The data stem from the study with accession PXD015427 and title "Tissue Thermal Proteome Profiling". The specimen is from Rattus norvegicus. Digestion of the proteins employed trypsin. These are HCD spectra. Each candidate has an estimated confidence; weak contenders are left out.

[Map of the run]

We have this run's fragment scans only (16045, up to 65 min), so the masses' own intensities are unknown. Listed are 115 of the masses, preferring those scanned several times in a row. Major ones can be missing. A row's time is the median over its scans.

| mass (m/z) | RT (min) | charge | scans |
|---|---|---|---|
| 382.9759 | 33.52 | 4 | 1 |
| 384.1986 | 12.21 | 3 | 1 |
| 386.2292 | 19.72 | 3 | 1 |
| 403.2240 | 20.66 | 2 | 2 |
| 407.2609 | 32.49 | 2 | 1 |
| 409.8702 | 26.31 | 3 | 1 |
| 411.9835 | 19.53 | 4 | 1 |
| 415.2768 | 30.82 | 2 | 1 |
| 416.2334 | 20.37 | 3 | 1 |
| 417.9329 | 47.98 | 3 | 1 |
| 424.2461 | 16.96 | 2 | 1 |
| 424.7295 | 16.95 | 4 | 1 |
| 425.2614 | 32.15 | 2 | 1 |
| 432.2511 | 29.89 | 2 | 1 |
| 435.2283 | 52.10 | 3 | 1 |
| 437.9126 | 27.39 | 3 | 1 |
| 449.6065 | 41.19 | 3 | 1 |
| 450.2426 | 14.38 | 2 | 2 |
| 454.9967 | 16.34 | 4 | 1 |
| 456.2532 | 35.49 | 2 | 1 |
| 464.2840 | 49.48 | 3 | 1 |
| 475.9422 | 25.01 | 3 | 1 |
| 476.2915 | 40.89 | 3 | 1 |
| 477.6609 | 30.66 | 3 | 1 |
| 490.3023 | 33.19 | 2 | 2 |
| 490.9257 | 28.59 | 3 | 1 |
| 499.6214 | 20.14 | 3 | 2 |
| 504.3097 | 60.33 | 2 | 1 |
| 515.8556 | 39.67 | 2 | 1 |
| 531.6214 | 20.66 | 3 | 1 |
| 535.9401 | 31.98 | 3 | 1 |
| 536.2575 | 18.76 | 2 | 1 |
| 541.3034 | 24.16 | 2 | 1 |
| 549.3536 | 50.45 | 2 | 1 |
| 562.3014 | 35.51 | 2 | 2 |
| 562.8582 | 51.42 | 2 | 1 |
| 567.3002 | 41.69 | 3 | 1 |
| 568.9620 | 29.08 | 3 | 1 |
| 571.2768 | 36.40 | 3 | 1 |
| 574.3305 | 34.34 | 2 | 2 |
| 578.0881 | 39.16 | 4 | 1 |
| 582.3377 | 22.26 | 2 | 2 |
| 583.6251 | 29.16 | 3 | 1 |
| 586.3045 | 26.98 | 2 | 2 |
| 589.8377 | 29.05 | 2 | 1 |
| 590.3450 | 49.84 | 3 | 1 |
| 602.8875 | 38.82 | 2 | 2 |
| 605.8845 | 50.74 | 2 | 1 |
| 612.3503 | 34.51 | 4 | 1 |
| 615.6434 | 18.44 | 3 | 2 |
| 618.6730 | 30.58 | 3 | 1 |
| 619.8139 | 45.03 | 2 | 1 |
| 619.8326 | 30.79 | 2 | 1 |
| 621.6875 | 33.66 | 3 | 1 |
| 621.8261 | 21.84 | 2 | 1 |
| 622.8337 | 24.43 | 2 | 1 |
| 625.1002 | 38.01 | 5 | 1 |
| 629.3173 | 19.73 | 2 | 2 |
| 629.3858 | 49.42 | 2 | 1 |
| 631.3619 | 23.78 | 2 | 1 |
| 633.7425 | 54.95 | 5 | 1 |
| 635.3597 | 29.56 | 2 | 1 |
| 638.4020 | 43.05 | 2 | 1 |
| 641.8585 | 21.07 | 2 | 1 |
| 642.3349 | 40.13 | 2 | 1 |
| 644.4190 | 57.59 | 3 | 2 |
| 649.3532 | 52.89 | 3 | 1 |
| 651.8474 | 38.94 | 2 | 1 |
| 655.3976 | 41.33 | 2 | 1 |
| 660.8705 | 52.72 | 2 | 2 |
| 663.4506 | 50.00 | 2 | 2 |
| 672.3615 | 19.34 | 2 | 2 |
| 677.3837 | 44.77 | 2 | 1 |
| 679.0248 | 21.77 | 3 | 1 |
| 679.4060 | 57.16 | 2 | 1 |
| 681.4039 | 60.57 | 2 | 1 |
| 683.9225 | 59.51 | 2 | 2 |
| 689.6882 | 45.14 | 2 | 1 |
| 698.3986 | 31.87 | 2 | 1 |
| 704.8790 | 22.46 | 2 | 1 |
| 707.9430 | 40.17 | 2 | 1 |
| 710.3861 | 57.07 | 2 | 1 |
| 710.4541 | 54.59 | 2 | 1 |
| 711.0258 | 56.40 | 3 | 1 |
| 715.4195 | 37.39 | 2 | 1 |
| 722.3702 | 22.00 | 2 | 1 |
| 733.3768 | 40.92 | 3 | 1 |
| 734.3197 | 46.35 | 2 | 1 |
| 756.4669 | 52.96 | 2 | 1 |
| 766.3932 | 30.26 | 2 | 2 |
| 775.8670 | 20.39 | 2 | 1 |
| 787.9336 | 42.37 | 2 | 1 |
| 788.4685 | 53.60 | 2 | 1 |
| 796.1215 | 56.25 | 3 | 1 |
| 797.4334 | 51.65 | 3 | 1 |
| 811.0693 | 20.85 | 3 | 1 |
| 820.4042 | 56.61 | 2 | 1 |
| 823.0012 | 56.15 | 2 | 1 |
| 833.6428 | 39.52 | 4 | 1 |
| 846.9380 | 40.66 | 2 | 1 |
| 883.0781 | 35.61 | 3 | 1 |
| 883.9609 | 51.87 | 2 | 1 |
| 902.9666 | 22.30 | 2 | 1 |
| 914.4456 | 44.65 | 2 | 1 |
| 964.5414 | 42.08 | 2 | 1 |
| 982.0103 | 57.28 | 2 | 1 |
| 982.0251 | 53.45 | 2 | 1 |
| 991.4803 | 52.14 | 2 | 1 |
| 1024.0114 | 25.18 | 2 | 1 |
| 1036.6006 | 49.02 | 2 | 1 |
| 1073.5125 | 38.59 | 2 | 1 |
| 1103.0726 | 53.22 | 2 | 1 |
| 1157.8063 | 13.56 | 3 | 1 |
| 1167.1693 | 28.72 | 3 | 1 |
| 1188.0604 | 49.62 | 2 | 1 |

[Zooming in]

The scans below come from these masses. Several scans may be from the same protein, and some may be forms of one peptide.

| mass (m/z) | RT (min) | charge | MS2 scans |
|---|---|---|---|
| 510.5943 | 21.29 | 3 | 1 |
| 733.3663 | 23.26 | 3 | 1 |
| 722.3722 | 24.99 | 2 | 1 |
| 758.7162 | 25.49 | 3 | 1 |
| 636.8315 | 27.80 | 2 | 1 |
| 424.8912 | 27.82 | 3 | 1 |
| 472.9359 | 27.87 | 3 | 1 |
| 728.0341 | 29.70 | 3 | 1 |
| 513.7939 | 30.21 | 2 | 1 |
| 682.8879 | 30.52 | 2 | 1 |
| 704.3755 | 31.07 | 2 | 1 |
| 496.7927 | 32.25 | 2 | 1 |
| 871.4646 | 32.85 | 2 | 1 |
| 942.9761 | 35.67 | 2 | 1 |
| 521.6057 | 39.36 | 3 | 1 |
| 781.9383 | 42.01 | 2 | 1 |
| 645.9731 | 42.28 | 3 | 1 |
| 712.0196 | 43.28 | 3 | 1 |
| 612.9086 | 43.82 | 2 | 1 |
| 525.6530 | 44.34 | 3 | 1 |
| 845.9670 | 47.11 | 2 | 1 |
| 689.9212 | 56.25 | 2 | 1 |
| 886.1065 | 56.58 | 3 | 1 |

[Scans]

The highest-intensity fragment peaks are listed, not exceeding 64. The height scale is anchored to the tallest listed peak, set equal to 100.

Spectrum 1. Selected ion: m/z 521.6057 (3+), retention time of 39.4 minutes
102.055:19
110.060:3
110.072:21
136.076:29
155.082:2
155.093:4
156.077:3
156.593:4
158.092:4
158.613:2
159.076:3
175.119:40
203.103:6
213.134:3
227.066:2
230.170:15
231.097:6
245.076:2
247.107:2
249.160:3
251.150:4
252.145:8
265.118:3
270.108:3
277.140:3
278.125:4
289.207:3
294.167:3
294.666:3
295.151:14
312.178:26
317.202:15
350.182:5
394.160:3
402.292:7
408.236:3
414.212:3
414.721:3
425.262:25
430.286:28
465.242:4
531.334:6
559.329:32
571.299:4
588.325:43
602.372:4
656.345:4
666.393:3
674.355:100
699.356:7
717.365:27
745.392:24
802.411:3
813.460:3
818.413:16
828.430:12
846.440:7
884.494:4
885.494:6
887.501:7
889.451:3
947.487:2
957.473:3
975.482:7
Possible identities:
- (+229.16)-SLEDATEYIHR: 99%
Protein: Ankycorbin (Rai14, Q5U312)
Peak annotations:
Imm-E: 102.055
Imm-H: 110.072
Imm-Y: 136.076
y2++: 156.593
y1-NH3: 158.092
y1: 175.119
internal-TE-CO: 203.103
y3++: 213.134
internal-ED-H2O: 227.066
intact tag: 230.170
internal-TE: 231.097
internal-ED: 245.076
internal-IH: 251.150
a1: 289.207
y2-H2O: 294.167
y4++: 294.666
y2-NH3: 295.151
y2: 312.178
b1: 317.202
y5-H2O++: 350.182
internal-TEY: 394.160
a2: 402.292
y3-NH3: 408.236
internal-YIH: 414.212
y3: 425.262
b2: 430.286
a3: 531.334
b3: 559.329
y4-NH3: 571.299
y4: 588.325
b4-H2O: 656.345
b4: 674.355
y5-H2O: 699.356
y5: 717.365
b5: 745.392
y6: 818.413
b6-H2O: 828.430
b6: 846.440
y7: 889.451
a7: 947.487
b7-H2O: 957.473
b7: 975.482

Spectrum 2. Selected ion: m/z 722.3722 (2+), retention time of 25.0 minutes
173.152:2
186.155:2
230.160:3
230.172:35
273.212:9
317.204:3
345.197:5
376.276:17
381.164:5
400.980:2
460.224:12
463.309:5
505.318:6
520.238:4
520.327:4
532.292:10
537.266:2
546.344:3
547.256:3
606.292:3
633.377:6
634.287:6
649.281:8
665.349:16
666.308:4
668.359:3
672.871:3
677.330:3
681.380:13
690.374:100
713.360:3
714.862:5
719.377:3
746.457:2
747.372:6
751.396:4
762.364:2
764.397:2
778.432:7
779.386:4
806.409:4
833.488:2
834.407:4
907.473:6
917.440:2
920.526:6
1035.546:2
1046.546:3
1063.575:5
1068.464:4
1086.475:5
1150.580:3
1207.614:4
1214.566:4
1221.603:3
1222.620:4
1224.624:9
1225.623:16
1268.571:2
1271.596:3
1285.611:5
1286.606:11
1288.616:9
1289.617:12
Possible identities:
- (+229.16)-DDSSLSM(+15.99)SK(+229.16): 90%
Protein: Oxysterol-binding protein (Osbpl8, A0A0G2JXN8)
Peak annotations:
intact tag: 230.172
a1: 317.204
b1: 345.197
y1: 376.276
b2: 460.224
y2: 463.309
y3-CH4SO: 546.344
b3: 547.256
a4: 606.292
y4-CH4SO: 633.377
b4: 634.287
prec-CH4SO++: 690.374
a5: 719.377
y5-CH4SO: 746.457
b5: 747.372
a6: 806.409
y6-CH4SO: 833.488
b6: 834.407
b7-CH4SO: 917.440
y7-CH4SO: 920.526
y8-CH4SO: 1035.546
b8: 1068.464

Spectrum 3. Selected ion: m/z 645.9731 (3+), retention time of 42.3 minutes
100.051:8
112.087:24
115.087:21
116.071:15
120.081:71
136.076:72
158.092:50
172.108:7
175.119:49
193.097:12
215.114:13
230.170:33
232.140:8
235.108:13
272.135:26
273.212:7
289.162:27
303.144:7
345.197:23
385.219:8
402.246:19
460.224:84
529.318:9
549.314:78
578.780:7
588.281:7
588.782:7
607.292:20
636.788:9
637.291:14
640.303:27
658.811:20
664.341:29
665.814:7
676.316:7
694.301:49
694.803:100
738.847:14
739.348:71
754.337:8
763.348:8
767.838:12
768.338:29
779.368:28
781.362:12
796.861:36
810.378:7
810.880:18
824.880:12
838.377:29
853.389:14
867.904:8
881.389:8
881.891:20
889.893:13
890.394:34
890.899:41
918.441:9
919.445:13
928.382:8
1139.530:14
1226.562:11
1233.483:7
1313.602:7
Possible identities:
- (+229.16)-DDFSSGYRDDFLGGR: 99%
Protein: Eukaryotic translation initiation factor 4H (Eif4h, Q5XI72)
Peak annotations:
Imm-R-NH3: 112.087
Imm-F: 120.081
Imm-Y: 136.076
y1-NH3: 158.092
y1: 175.119
y2-NH3: 215.114
intact tag: 230.170
y2: 232.140
internal-FS: 235.108
y3-NH3: 272.135
y3: 289.162
b1: 345.197
y4-NH3: 385.219
y4: 402.246
b2: 460.224
y5: 549.314
b3: 607.292
b9++: 636.788
prec-NH3+++: 640.303
y6: 664.341
b4-H2O: 676.316
b10++: 694.301
y13++: 738.847
b5-H2O: 763.348
b11++: 767.838
y7: 779.368
b5: 781.362
a6: 810.378
b6: 838.377
y8-NH3: 918.441
b8-H2O: 1139.530

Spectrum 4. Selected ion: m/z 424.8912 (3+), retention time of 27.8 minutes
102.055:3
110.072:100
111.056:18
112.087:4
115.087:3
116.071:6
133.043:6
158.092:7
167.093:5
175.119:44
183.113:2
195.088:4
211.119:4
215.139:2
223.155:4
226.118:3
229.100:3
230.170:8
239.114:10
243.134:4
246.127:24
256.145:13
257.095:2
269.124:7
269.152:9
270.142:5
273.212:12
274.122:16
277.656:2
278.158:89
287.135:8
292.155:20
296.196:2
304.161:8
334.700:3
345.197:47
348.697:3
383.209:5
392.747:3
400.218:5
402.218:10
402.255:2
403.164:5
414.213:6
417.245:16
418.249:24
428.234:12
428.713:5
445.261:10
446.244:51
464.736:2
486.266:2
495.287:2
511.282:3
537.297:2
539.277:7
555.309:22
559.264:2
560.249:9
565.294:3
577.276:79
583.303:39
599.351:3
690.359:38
Possible identities:
- (+229.16)-DTHIC(+57.02)LER: 99%
Protein: WD repeat-containing protein 43 (Wdr43, G3V920)
Peak annotations:
Imm-E: 102.055
Imm-H: 110.072
Imm-R-NH3: 112.087
Imm-C(cam): 133.043
y1-NH3: 158.092
y1: 175.119
internal-TH-CO: 211.119
internal-LE-CO: 215.139
intact tag: 230.170
internal-TH: 239.114
internal-LE: 243.134
internal-IC(+57.02)-CO: 246.127
internal-IC(+57.02): 274.122
y2-NH3: 287.135
b3++: 292.155
y2: 304.161
b1: 345.197
b4++: 348.697
y3-NH3: 400.218
internal-C(+57.02)LE: 403.164
y6++: 414.213
y3: 417.245
a2: 418.249
b2-H2O: 428.234
b5++: 428.713
b2: 446.244
y7++: 464.736
a3: 555.309
y4-H2O: 559.264
y4-NH3: 560.249
b3-H2O: 565.294
y4: 577.276
b3: 583.303
y5: 690.359

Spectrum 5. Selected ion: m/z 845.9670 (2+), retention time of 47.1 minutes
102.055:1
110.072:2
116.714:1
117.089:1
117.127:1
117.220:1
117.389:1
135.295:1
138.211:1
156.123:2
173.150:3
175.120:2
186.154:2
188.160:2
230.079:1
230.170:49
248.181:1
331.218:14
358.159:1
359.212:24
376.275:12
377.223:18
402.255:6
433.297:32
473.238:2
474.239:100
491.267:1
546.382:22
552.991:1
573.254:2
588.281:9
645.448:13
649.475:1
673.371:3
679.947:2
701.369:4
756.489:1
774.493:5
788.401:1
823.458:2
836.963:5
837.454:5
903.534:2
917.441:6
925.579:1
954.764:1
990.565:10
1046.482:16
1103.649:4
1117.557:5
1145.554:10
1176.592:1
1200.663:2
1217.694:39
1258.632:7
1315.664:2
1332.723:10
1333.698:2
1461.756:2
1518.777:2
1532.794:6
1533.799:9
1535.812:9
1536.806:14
Possible identities:
- (+229.16)-EN(+0.98)NLSEEVLGK(+229.16): 99%
Protein: Disks large-associated protein 4 (Dlgap4, P97839)
Peak annotations:
Imm-E: 102.055
internal-N(+0.98)N: 230.079
intact tag: 230.170
a1: 331.218
internal-EEV: 358.159
b1: 359.212
y1: 376.275
y2: 433.297
b2: 474.239
y3: 546.382
b3: 588.281
y4: 645.448
a4: 673.371
b4: 701.369
y5-H2O: 756.489
y5: 774.493
b5: 788.401
prec-H2O++: 836.963
prec-NH3++: 837.454
y6: 903.534
b6: 917.441
y7: 990.565
b7: 1046.482
y8: 1103.649
a8: 1117.557
b8: 1145.554
y9-NH3: 1200.663
y9: 1217.694
b9: 1258.632
b10: 1315.664
y10: 1332.723

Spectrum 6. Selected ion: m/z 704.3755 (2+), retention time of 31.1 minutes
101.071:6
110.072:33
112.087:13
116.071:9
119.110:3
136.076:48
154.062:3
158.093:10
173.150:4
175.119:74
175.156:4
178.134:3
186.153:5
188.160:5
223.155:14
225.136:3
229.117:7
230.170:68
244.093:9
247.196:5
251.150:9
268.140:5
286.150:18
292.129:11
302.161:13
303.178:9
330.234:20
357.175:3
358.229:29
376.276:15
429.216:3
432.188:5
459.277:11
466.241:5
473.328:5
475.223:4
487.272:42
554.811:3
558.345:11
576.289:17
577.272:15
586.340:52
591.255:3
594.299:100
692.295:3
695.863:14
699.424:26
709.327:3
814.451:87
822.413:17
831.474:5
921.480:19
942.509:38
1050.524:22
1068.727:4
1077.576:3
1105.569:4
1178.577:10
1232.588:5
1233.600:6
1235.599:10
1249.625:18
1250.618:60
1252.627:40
Possible identities:
- (+229.16)-QEVLDQYQR: 99%
Protein: Spectrin alpha chain, erythrocytic 1 (Spta1, D4A678)
Peak annotations:
Imm-Q: 101.071
Imm-R-NH3: 112.087
Imm-Y: 136.076
y1-NH3: 158.093
y1: 175.119
internal-EV: 229.117
intact tag: 230.170
internal-DQ: 244.093
y2-NH3: 286.150
internal-QY: 292.129
y2: 303.178
a1: 330.234
internal-LDQ: 357.175
b1: 358.229
a2: 459.277
y3: 466.241
b2: 487.272
a3: 558.345
y4-H2O: 576.289
y4-NH3: 577.272
b3: 586.340
y4: 594.299
y5-NH3: 692.295
prec-NH3++: 695.863
b4: 699.424
y5: 709.327
b5: 814.451
y6: 822.413
y7: 921.480
b6: 942.509
y8: 1050.524
a7: 1077.576
b7: 1105.569

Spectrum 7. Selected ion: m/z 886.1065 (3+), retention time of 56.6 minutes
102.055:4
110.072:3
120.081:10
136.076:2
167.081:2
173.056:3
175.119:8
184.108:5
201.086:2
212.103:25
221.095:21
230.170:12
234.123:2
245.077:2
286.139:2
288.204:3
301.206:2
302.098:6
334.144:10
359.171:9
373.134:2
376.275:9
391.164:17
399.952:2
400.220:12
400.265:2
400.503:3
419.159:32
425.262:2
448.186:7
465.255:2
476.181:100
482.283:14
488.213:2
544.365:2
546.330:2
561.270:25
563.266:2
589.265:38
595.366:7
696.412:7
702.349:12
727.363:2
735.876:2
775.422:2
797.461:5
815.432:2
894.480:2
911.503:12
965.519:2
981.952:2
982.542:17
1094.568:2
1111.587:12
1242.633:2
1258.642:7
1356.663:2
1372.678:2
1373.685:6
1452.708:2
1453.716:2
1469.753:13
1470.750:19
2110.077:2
Possible identities: unassigned

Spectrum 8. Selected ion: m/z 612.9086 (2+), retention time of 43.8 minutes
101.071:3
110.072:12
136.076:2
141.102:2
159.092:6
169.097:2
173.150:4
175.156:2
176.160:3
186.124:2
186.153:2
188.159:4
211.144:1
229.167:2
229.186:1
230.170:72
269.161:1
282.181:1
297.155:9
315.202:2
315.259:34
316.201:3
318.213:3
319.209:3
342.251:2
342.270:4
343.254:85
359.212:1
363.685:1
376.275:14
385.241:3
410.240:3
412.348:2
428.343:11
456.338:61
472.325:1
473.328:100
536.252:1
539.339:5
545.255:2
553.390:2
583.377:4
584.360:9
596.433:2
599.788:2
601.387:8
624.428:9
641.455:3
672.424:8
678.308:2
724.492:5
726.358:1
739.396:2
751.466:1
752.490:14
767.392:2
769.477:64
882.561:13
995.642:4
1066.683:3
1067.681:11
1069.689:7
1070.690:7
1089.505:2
Possible identities:
- (+229.16)-LLPAQPK(+229.16): 99%
Protein: WD repeat-containing protein 43 (Wdr43, G3V920)
Peak annotations:
Imm-Q: 101.071
internal-PA-CO: 141.102
internal-PA: 169.097
internal-LP: 211.144
intact tag: 230.170
internal-LPA: 282.181
internal-PAQ: 297.155
a1: 315.259
b1: 343.254
y1: 376.275
y5++: 385.241
internal-LPAQ: 410.240
a2: 428.343
b2: 456.338
y2: 473.328
b3: 553.390
y3-H2O: 583.377
y3-NH3: 584.360
a4: 596.433
y3: 601.387
b4: 624.428
y4: 672.424
a5: 724.492
b5: 752.490
y5: 769.477
y6: 882.561

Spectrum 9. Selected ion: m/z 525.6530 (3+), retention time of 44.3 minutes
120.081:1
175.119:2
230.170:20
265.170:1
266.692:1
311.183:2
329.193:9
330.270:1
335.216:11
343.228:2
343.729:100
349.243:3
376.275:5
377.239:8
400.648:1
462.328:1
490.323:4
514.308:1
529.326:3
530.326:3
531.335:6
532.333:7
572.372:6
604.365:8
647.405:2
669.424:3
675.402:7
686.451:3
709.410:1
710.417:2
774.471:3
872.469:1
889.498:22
Possible identities:
- (+229.16)-FLNAVDPGRK(+229.16): 99%
Protein: Spectrin alpha chain, erythrocytic 1 (Spta1, D4A678)
Peak annotations:
Imm-F: 120.081
intact tag: 230.170
y2++: 266.692
internal-PGR: 311.183
y4-NH3++: 335.216
y4++: 343.729
a1: 349.243
y1: 376.275
b1: 377.239
a2: 462.328
b2: 490.323
y3-NH3: 572.372
b3: 604.365
a4: 647.405
y4-NH3: 669.424
b4: 675.402
y4: 686.451
b5: 774.471
b6-NH3: 872.469
b6: 889.498

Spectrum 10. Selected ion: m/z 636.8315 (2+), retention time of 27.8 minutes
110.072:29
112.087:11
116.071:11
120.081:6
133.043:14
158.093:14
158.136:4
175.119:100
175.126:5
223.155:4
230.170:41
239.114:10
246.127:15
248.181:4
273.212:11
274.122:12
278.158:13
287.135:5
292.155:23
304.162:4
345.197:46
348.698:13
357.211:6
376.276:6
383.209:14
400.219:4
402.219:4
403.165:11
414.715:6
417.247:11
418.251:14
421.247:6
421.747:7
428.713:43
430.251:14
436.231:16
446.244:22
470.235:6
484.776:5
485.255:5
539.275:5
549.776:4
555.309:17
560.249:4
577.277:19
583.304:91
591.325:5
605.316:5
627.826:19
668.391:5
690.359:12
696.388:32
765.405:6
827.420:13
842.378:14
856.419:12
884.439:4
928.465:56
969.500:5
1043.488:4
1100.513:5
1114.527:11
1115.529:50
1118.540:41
Same neutral mass as scan 4, in a different charge state and at about the same time. Shared peaks include that scan's b3, b4++, b5++, y1, y2, y3, y4 and y5.
Possible identities:
- (+229.16)-DTHIC(+57.02)LER: 99%
Protein: WD repeat-containing protein 43 (Wdr43, G3V920)
Peak annotations:
Imm-H: 110.072
Imm-R-NH3: 112.087
Imm-C(cam): 133.043
y1-NH3: 158.093
y1: 175.119
intact tag: 230.170
internal-TH: 239.114
internal-IC(+57.02)-CO: 246.127
internal-IC(+57.02): 274.122
y2-NH3: 287.135
y2: 304.162
b1: 345.197
b4++: 348.698
y3-NH3: 400.219
internal-C(+57.02)LE: 403.165
y3: 417.247
a2: 418.251
b5++: 428.713
b2: 446.244
b6++: 485.255
b7++: 549.776
a3: 555.309
y4-NH3: 560.249
y4: 577.277
b3: 583.304
prec-H2O++: 627.826
a4: 668.391
y5: 690.359
b4: 696.388
y6: 827.420
b5: 856.419
y7: 928.465
b6: 969.500

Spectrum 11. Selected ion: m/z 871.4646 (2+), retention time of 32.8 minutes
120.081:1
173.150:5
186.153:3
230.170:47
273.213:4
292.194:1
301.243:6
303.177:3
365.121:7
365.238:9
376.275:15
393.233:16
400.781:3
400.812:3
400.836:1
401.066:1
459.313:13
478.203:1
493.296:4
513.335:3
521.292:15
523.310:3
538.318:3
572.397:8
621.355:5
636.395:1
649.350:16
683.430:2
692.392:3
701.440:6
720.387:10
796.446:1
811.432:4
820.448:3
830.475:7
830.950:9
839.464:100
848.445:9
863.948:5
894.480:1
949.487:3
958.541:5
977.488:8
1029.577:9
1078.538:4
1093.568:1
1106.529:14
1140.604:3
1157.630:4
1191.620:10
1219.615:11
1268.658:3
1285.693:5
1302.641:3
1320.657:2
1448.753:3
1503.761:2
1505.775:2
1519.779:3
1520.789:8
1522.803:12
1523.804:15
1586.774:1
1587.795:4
Possible identities:
- (+229.16)-YQQAQEEIM(+15.99)K(+229.16): 99%
Protein: Ankycorbin (Rai14, Q5U312)
Peak annotations:
intact tag: 230.170
a1: 365.238
y1: 376.275
b1: 393.233
y2-CH4SO: 459.313
a2: 493.296
b2: 521.292
y2: 523.310
y3-CH4SO: 572.397
a3: 621.355
y3: 636.395
b3: 649.350
a4: 692.392
y4-CH4SO: 701.440
b4: 720.387
a5: 820.448
y5-CH4SO: 830.475
prec-CH4SO++: 839.464
b5: 848.445
y5: 894.480
a6: 949.487
y6-CH4SO: 958.541
b6: 977.488
y7-CH4SO: 1029.577
a7: 1078.538
y7: 1093.568
b7: 1106.529
y8-CH4SO: 1157.630
a8: 1191.620
b8: 1219.615
y9-CH4SO: 1285.693

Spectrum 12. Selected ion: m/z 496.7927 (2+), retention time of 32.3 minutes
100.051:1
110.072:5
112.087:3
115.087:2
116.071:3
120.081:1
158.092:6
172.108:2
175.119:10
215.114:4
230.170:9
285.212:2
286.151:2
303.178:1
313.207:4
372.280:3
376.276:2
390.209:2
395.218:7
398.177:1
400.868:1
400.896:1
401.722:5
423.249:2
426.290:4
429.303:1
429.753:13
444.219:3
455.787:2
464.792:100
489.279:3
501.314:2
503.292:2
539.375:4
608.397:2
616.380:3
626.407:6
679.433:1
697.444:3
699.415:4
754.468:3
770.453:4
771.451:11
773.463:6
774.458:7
Possible identities:
- (+229.16)-M(+15.99)LLSAGR: 90%
Protein: WD repeat-containing protein 43 (Wdr43, G3V920)
Peak annotations:
Imm-R-NH3: 112.087
y1-NH3: 158.092
y1: 175.119
y2-NH3: 215.114
intact tag: 230.170
y3-NH3: 286.151
y3: 303.178
y4: 390.209
b2-CH4SO: 426.290
prec-CH4SO++: 464.792
y5: 503.292
b3-CH4SO: 539.375
y6: 616.380
b4-CH4SO: 626.407
b5-CH4SO: 697.444
b6-CH4SO: 754.468

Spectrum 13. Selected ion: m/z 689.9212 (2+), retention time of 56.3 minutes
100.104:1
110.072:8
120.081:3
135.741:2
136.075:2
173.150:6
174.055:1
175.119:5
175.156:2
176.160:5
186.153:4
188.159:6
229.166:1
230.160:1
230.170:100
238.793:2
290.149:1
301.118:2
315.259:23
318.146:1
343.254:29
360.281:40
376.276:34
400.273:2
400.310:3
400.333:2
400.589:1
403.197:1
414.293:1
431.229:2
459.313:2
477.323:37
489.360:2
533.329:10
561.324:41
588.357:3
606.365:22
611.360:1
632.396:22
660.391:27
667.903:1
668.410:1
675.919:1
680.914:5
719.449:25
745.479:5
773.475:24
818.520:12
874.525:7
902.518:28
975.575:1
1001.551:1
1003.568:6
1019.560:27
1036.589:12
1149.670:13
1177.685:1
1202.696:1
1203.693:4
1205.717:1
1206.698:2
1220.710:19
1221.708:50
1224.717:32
Possible identities:
- (+229.16)-LW(+31.99)VLETK(+229.16): 90%
Protein: WD repeat-containing protein 43 (Wdr43, G3V920)
Peak annotations:
intact tag: 230.170
internal-W(+31.99)V-CO: 290.149
a1: 315.259
internal-W(+31.99)V: 318.146
b1: 343.254
y1: 376.276
internal-W(+31.99)VL: 431.229
y2-H2O: 459.313
y2: 477.323
a2: 533.329
b2: 561.324
y3-H2O: 588.357
y3: 606.365
a3: 632.396
b3: 660.391
prec-H2O++: 680.914
y4: 719.449
a4: 745.479
b4: 773.475
y5: 818.520
a5: 874.525
b5: 902.518
a6: 975.575
b6: 1003.568
y6-NH3: 1019.560
y6: 1036.589

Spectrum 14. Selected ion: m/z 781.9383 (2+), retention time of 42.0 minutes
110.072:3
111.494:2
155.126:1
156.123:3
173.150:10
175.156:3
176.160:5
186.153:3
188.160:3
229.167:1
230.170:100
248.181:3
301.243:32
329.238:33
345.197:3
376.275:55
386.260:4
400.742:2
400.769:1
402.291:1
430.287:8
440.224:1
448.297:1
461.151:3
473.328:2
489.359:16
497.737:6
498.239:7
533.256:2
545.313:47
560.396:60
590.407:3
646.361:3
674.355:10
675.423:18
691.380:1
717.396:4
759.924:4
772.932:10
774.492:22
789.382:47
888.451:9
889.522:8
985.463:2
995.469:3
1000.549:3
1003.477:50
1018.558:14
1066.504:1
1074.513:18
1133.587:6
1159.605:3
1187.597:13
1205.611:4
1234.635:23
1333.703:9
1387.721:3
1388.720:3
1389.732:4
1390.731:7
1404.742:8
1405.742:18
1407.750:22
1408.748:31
Possible identities:
- (+229.16)-VTDEDVDALK(+229.16): 99%
Protein: Ankycorbin (Rai14, Q5U312)
Peak annotations:
intact tag: 230.170
a1: 301.243
b1: 329.238
y1: 376.275
a2: 402.291
b2: 430.287
internal-TDED: 461.151
y2: 489.359
b3: 545.313
y3: 560.396
a4: 646.361
b4: 674.355
y4: 675.423
prec-H2O++: 772.932
y5: 774.492
b5: 789.382
b6: 888.451
y6: 889.522
b7-H2O: 985.463
y7-H2O: 1000.549
b7: 1003.477
y7: 1018.558
b8: 1074.513
y8: 1133.587
a9: 1159.605
b9: 1187.597
y9: 1234.635

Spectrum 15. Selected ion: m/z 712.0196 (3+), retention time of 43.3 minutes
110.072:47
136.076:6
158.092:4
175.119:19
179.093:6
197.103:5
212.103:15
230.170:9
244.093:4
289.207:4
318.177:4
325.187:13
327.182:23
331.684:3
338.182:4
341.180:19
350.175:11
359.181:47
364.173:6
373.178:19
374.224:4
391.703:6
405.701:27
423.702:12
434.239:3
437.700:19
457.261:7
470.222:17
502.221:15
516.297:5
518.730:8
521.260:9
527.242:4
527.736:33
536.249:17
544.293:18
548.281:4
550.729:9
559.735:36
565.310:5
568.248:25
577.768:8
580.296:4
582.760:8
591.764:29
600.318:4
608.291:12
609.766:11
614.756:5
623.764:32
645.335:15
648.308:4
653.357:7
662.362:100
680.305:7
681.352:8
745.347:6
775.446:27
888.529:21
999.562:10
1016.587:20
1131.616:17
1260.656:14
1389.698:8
Possible identities:
- (+229.16)-SGM(+15.99)SHEEDQLIPNLYR: 99%
Protein: Pre-mRNA-processing-splicing factor 8 (Prpf8, G3V6H2)
Peak annotations:
Imm-H: 110.072
Imm-Y: 136.076
y1-NH3: 158.092
y1: 175.119
internal-PN: 212.103
intact tag: 230.170
internal-DQ: 244.093
a1: 289.207
internal-IPN: 325.187
y5++: 331.684
y2: 338.182
b5-H2O++: 364.173
b5++: 373.178
b2: 374.224
y3-NH3: 434.239
b6++: 437.700
b3-CH4SO: 457.261
b7++: 502.221
b3: 521.260
b4-CH4SO: 544.293
y4-NH3: 548.281
b8-H2O++: 550.729
b8++: 559.735
y4: 565.310
a4: 580.296
b4: 608.291
b9-H2O++: 614.756
b9++: 623.764
y5-NH3: 645.335
y5: 662.362
b10++: 680.305
b5-CH4SO: 681.352
b5: 745.347
y6: 775.446
y7: 888.529
y8-NH3: 999.562
y8: 1016.587
y9: 1131.616
y10: 1260.656
y11: 1389.698

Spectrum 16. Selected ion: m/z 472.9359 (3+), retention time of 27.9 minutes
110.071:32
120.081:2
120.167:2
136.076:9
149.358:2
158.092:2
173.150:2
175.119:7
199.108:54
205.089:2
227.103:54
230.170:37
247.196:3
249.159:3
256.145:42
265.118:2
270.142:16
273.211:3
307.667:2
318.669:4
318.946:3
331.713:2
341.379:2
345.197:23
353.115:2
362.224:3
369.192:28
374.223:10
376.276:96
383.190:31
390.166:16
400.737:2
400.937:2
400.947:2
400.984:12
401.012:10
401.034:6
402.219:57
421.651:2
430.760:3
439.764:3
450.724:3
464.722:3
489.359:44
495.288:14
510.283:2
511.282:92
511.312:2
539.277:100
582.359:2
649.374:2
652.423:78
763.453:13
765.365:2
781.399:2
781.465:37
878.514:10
Possible identities:
- (+229.16)-N(+0.98)GHPEYIK(+229.16): 99%
Protein: Ankycorbin (Rai14, Q5U312)
Peak annotations:
Imm-H: 110.071
Imm-Y: 136.076
internal-PE-CO: 199.108
internal-PE: 227.103
intact tag: 230.170
b3++: 270.142
b4++: 318.669
b1: 345.197
a2: 374.223
y1: 376.276
b5++: 383.190
internal-PEY: 390.166
b2: 402.219
y5-H2O++: 430.760
y5++: 439.764
b6++: 464.722
y2: 489.359
a3: 511.282
b3: 539.277
y3: 652.423
y4-H2O: 763.453
y4: 781.465
y5: 878.514

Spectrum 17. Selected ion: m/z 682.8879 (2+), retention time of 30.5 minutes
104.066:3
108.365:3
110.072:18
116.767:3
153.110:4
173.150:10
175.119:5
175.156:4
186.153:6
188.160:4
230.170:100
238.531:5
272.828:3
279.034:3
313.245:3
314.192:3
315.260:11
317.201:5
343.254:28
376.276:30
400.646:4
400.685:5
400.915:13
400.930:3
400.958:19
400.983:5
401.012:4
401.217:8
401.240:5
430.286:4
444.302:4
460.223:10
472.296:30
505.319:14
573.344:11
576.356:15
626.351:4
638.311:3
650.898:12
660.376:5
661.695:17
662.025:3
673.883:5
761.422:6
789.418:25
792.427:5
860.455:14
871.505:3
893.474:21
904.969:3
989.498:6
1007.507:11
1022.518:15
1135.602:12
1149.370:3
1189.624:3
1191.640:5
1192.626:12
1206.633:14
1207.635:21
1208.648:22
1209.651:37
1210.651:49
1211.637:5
Possible identities:
- (+229.16)-LETSEAEK(+229.16): 99%
Protein: Ankycorbin (Rai14, Q5U312)
Peak annotations:
intact tag: 230.170
a1: 315.260
b1: 343.254
y1: 376.276
a2: 444.302
b2: 472.296
y2: 505.319
b3: 573.344
y3: 576.356
b4: 660.376
prec-H2O++: 673.883
a5: 761.422
b5: 789.418
y5: 792.427
b6: 860.455
y6: 893.474
b7: 989.498
y7: 1022.518

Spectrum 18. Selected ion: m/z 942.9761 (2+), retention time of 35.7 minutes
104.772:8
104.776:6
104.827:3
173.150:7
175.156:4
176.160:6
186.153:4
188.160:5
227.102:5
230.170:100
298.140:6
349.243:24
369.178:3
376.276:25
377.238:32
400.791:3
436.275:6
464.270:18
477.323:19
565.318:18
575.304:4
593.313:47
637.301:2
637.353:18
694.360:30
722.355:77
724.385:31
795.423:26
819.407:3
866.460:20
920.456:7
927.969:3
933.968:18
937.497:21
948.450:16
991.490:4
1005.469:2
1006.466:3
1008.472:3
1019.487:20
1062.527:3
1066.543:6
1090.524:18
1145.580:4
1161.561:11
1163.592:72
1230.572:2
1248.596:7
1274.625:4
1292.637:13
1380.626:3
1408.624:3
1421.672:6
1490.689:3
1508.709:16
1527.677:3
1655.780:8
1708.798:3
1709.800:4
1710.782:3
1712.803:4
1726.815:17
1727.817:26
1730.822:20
Possible identities:
- (+229.16)-FSEEPEAAASC(+57.02)TK(+229.16): 99%
Protein: Nucleolar protein 56 (Nop56, F7FCF9)
Peak annotations:
internal-EP: 227.102
intact tag: 230.170
internal-PEA: 298.140
a1: 349.243
internal-PEAA: 369.178
y1: 376.276
b1: 377.238
a2: 436.275
b2: 464.270
y2: 477.323
a3: 565.318
b3-H2O: 575.304
b3: 593.313
y3: 637.353
a4: 694.360
b4: 722.355
y4: 724.385
y5: 795.423
b5: 819.407
y6: 866.460
a6: 920.456
prec-H2O++: 933.968
y7: 937.497
b6: 948.450
a7: 991.490
b7: 1019.487
a8: 1062.527
y8: 1066.543
b8: 1090.524
y9-H2O: 1145.580
b9: 1161.561
y9: 1163.592
b10-H2O: 1230.572
b10: 1248.596
y10-H2O: 1274.625
y10: 1292.637
a11: 1380.626
b11: 1408.624
y11: 1421.672
y12-H2O: 1490.689
y12: 1508.709

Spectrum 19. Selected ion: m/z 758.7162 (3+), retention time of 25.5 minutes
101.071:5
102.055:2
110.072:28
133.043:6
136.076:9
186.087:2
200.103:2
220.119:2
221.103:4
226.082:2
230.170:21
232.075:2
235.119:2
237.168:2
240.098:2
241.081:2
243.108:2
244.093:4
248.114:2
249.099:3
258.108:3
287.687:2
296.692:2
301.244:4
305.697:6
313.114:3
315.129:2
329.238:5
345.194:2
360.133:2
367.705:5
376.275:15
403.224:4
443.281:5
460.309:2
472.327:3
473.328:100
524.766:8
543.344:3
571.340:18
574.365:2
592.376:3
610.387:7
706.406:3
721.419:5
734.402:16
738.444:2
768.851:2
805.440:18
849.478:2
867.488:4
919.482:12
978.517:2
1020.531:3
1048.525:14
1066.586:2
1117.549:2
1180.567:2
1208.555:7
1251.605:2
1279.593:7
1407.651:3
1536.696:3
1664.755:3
Possible identities:
- (+229.16)-VNQYANEC(+57.02)AQEQHPK(+229.16): 99%
Protein: Spectrin alpha chain, erythrocytic 1 (Spta1, D4A678)
Peak annotations:
Imm-Q: 101.071
Imm-E: 102.055
Imm-H: 110.072
Imm-C(cam): 133.043
Imm-Y: 136.076
internal-AN: 186.087
internal-AQ: 200.103
internal-NE-H2O: 226.082
intact tag: 230.170
internal-C(+57.02)A: 232.075
internal-HP: 235.119
y2++: 237.168
internal-QE-H2O: 240.098
internal-NQ: 243.108
internal-NE: 244.093
internal-QE: 258.108
a1: 301.244
y3++: 305.697
internal-ANE: 315.129
b1: 329.238
internal-C(+57.02)AQ: 360.133
y1: 376.275
b2: 443.281
y2: 473.328
a3: 543.344
b3: 571.340
y3-H2O: 592.376
y3: 610.387
a4: 706.406
y4-NH3: 721.419
b4: 734.402
y4: 738.444
b5: 805.440
y5-H2O: 849.478
y5: 867.488
b6: 919.482
y6-NH3: 978.517
a7: 1020.531
b7: 1048.525
y7: 1066.586
a8: 1180.567
b8: 1208.555
a9: 1251.605
b9: 1279.593
b10: 1407.651
b11: 1536.696
b12: 1664.755

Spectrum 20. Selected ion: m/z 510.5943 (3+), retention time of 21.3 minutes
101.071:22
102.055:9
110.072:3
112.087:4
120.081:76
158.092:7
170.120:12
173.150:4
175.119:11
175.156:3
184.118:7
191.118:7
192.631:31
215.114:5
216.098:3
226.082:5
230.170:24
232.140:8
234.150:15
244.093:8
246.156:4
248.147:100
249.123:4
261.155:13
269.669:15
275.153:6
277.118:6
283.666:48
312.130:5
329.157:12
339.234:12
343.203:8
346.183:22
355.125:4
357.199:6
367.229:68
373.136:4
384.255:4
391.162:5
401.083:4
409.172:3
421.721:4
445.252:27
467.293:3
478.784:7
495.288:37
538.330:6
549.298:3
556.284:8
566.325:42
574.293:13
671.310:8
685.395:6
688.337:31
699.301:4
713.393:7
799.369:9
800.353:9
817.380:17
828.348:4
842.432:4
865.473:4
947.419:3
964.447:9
Possible identities:
- (+229.16)-HQAFENEVNGR: 99%
Protein: Spectrin alpha chain, erythrocytic 1 (Spta1, D4A678)
Peak annotations:
Imm-Q: 101.071
Imm-E: 102.055
Imm-H: 110.072
Imm-R-NH3: 112.087
Imm-F: 120.081
y1-NH3: 158.092
y1: 175.119
b1++: 184.118
y2-NH3: 215.114
internal-EN-CO: 216.098
internal-EN-H2O: 226.082
intact tag: 230.170
y2: 232.140
internal-EN: 244.093
b2++: 248.147
internal-FE-CO: 249.123
b3-NH3++: 275.153
internal-FE: 277.118
b3++: 283.666
y3-NH3: 329.157
a1: 339.234
y3: 346.183
internal-ENE-H2O: 355.125
b4++: 357.199
b1: 367.229
internal-ENE: 373.136
internal-FEN: 391.162
b5++: 421.721
y4: 445.252
a2: 467.293
b2: 495.288
a3: 538.330
b3-NH3: 549.298
y5-H2O: 556.284
b3: 566.325
y5: 574.293
y6-NH3: 671.310
a4: 685.395
y6: 688.337
b4: 713.393
y7-H2O: 799.369
y7-NH3: 800.353
y7: 817.380
b5: 842.432
y8-NH3: 947.419
y8: 964.447

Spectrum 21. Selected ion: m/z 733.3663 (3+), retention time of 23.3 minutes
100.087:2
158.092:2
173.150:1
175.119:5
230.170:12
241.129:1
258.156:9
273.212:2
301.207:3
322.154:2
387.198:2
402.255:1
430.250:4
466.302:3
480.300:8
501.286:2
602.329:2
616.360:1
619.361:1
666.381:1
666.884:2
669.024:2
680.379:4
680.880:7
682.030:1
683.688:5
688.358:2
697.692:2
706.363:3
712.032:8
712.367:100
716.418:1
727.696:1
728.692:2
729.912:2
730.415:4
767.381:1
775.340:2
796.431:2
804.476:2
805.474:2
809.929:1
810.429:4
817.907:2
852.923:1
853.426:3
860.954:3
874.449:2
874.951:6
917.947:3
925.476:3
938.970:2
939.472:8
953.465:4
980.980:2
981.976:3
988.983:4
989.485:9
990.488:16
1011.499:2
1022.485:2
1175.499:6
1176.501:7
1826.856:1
Possible identities:
- (+229.16)-AEATK(+229.16)PSSEVC(+57.02)EEM(+15.99)R: 90%
Protein: Ankycorbin (Rai14, Q5U312)
Peak annotations:
y1-NH3: 158.092
y1: 175.119
intact tag: 230.170
y2-CH4SO: 258.156
a1: 273.212
b1: 301.207
y2: 322.154
y3-CH4SO: 387.198
a2: 402.255
b2: 430.250
b5++: 480.300
b3: 501.286
b4: 602.329
b9++: 680.379
prec-CH4SO+++: 712.032
prec-NH3+++: 727.696
b10++: 729.912
y6-CH4SO: 775.340
b11++: 809.929
b12++: 874.449
b13++: 938.970
y10-CH4SO: 1175.499
y10-CH4SO isotope: 1176.501

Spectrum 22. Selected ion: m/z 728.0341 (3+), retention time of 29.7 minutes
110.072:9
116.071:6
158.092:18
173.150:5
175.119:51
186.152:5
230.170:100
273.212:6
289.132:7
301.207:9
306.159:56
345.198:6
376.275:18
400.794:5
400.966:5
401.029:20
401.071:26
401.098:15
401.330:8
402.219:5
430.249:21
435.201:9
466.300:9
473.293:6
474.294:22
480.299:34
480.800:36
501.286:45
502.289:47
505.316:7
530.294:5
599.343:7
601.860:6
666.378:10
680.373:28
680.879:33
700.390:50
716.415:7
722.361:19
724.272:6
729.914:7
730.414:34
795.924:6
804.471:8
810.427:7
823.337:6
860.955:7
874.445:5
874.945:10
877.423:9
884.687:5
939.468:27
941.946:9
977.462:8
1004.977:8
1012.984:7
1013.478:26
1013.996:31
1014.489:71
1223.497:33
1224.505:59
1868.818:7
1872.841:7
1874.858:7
Compared with scan 21, this peptide measures about 16.00 Da lighter. The peaks in common include scan 21's b1, b2, b3, b5++, b9++, b10++, b12++ and y1. Moved by the same mass: that scan's y2 to 306.159.
Possible identities:
- (+229.16)-AEATK(+229.16)PSSEVC(+57.02)EEMR: 99%
Protein: Ankycorbin (Rai14, Q5U312)
Peak annotations:
y1-NH3: 158.092
y1: 175.119
intact tag: 230.170
a1: 273.212
y2-NH3: 289.132
b1: 301.207
y2: 306.159
b2: 430.249
y3: 435.201
a3: 473.293
b5++: 480.299
b5++ isotope: 480.800
b3: 501.286
b9++: 680.373
b9++ isotope: 680.879
prec-NH3+++: 722.361
y5: 724.272
b10++: 729.914
y6: 823.337
b12++: 874.445
b12++ isotope: 874.945
y10: 1223.497

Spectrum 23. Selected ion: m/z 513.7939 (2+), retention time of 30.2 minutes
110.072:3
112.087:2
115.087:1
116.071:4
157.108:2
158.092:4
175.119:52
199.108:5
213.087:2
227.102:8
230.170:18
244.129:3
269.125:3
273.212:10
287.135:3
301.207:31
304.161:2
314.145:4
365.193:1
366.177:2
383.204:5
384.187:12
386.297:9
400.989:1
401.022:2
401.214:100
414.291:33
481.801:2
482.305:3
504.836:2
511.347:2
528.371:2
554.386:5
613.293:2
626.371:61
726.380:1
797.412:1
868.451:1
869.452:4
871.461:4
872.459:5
Possible identities:
- (+229.16)-ALPDPER: 99%
Protein: POP1 homolog, ribonuclease P/MRP subunit (Pop1, D4AE75)
Peak annotations:
Imm-R-NH3: 112.087
y1-H2O: 157.108
y1-NH3: 158.092
y1: 175.119
internal-PE-CO: 199.108
internal-PD: 213.087
internal-PE: 227.102
intact tag: 230.170
a1: 273.212
y2-NH3: 287.135
b1: 301.207
y2: 304.161
y3-H2O: 383.204
y3-NH3: 384.187
a2: 386.297
y3: 401.214
b2: 414.291
b3: 511.347
y5: 613.293
b4: 626.371
y6: 726.380

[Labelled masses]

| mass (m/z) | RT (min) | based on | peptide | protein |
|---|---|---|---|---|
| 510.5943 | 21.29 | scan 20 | (+229.16)-HQAFENEVNGR | Spta1 |
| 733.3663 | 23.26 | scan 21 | (+229.16)-AEATK(+229.16)PSSEVC(+57.02)EEM(+15.99)R | Rai14 |
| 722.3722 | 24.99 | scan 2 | (+229.16)-DDSSLSM(+15.99)SK(+229.16) | Osbpl8 |
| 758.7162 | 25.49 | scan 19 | (+229.16)-VNQYANEC(+57.02)AQEQHPK(+229.16) | Spta1 |
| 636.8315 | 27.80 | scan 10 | (+229.16)-DTHIC(+57.02)LER | Wdr43 |
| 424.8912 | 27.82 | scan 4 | (+229.16)-DTHIC(+57.02)LER | Wdr43 |
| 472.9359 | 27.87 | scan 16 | (+229.16)-N(+0.98)GHPEYIK(+229.16) | Rai14 |
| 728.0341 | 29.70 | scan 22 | (+229.16)-AEATK(+229.16)PSSEVC(+57.02)EEMR | Rai14 |
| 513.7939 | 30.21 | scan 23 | (+229.16)-ALPDPER | Pop1 |
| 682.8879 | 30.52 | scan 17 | (+229.16)-LETSEAEK(+229.16) | Rai14 |
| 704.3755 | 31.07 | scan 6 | (+229.16)-QEVLDQYQR | Spta1 |
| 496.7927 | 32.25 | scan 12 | (+229.16)-M(+15.99)LLSAGR | Wdr43 |
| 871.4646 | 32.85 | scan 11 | (+229.16)-YQQAQEEIM(+15.99)K(+229.16) | Rai14 |
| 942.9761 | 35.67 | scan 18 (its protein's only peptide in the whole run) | (+229.16)-FSEEPEAAASC(+57.02)TK(+229.16) | Nop56 (rests on one peptide) |
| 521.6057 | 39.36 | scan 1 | (+229.16)-SLEDATEYIHR | Rai14 |
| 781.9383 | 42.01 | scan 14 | (+229.16)-VTDEDVDALK(+229.16) | Rai14 |
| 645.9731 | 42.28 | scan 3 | (+229.16)-DDFSSGYRDDFLGGR | Eif4h |
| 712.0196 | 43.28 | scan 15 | (+229.16)-SGM(+15.99)SHEEDQLIPNLYR | Prpf8 |
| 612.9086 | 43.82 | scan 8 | (+229.16)-LLPAQPK(+229.16) | Wdr43 |
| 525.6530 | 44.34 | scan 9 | (+229.16)-FLNAVDPGRK(+229.16) | Spta1 |
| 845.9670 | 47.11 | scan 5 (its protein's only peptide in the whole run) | (+229.16)-EN(+0.98)NLSEEVLGK(+229.16) | Dlgap4 (rests on one peptide) |
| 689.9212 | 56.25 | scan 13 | (+229.16)-LW(+31.99)VLETK(+229.16) | Wdr43 |
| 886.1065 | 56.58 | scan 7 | unknown | - |

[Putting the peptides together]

- Scans 1, 11, 14, 16, 17, 21 and 22: 6 peptides of Ankycorbin (Rai14, Q5U312). These scans cover residues 96-103, 444-451, 526-535, 565-579, 600-609 and 666-676 of its 978 residues.
- Scans 4, 8, 10, 12 and 13: 4 peptides of WD repeat-containing protein 43 (Wdr43, G3V920). These scans cover residues 182-188, 192-198, 367-374 and 416-422 of its 674 residues.
- Scans 6, 9, 19 and 20: 4 peptides of Spectrin alpha chain, erythrocytic 1 (Spta1, D4A678). These scans cover residues 28-36, 215-229, 1539-1549 and 2318-2327 of its 2415 residues.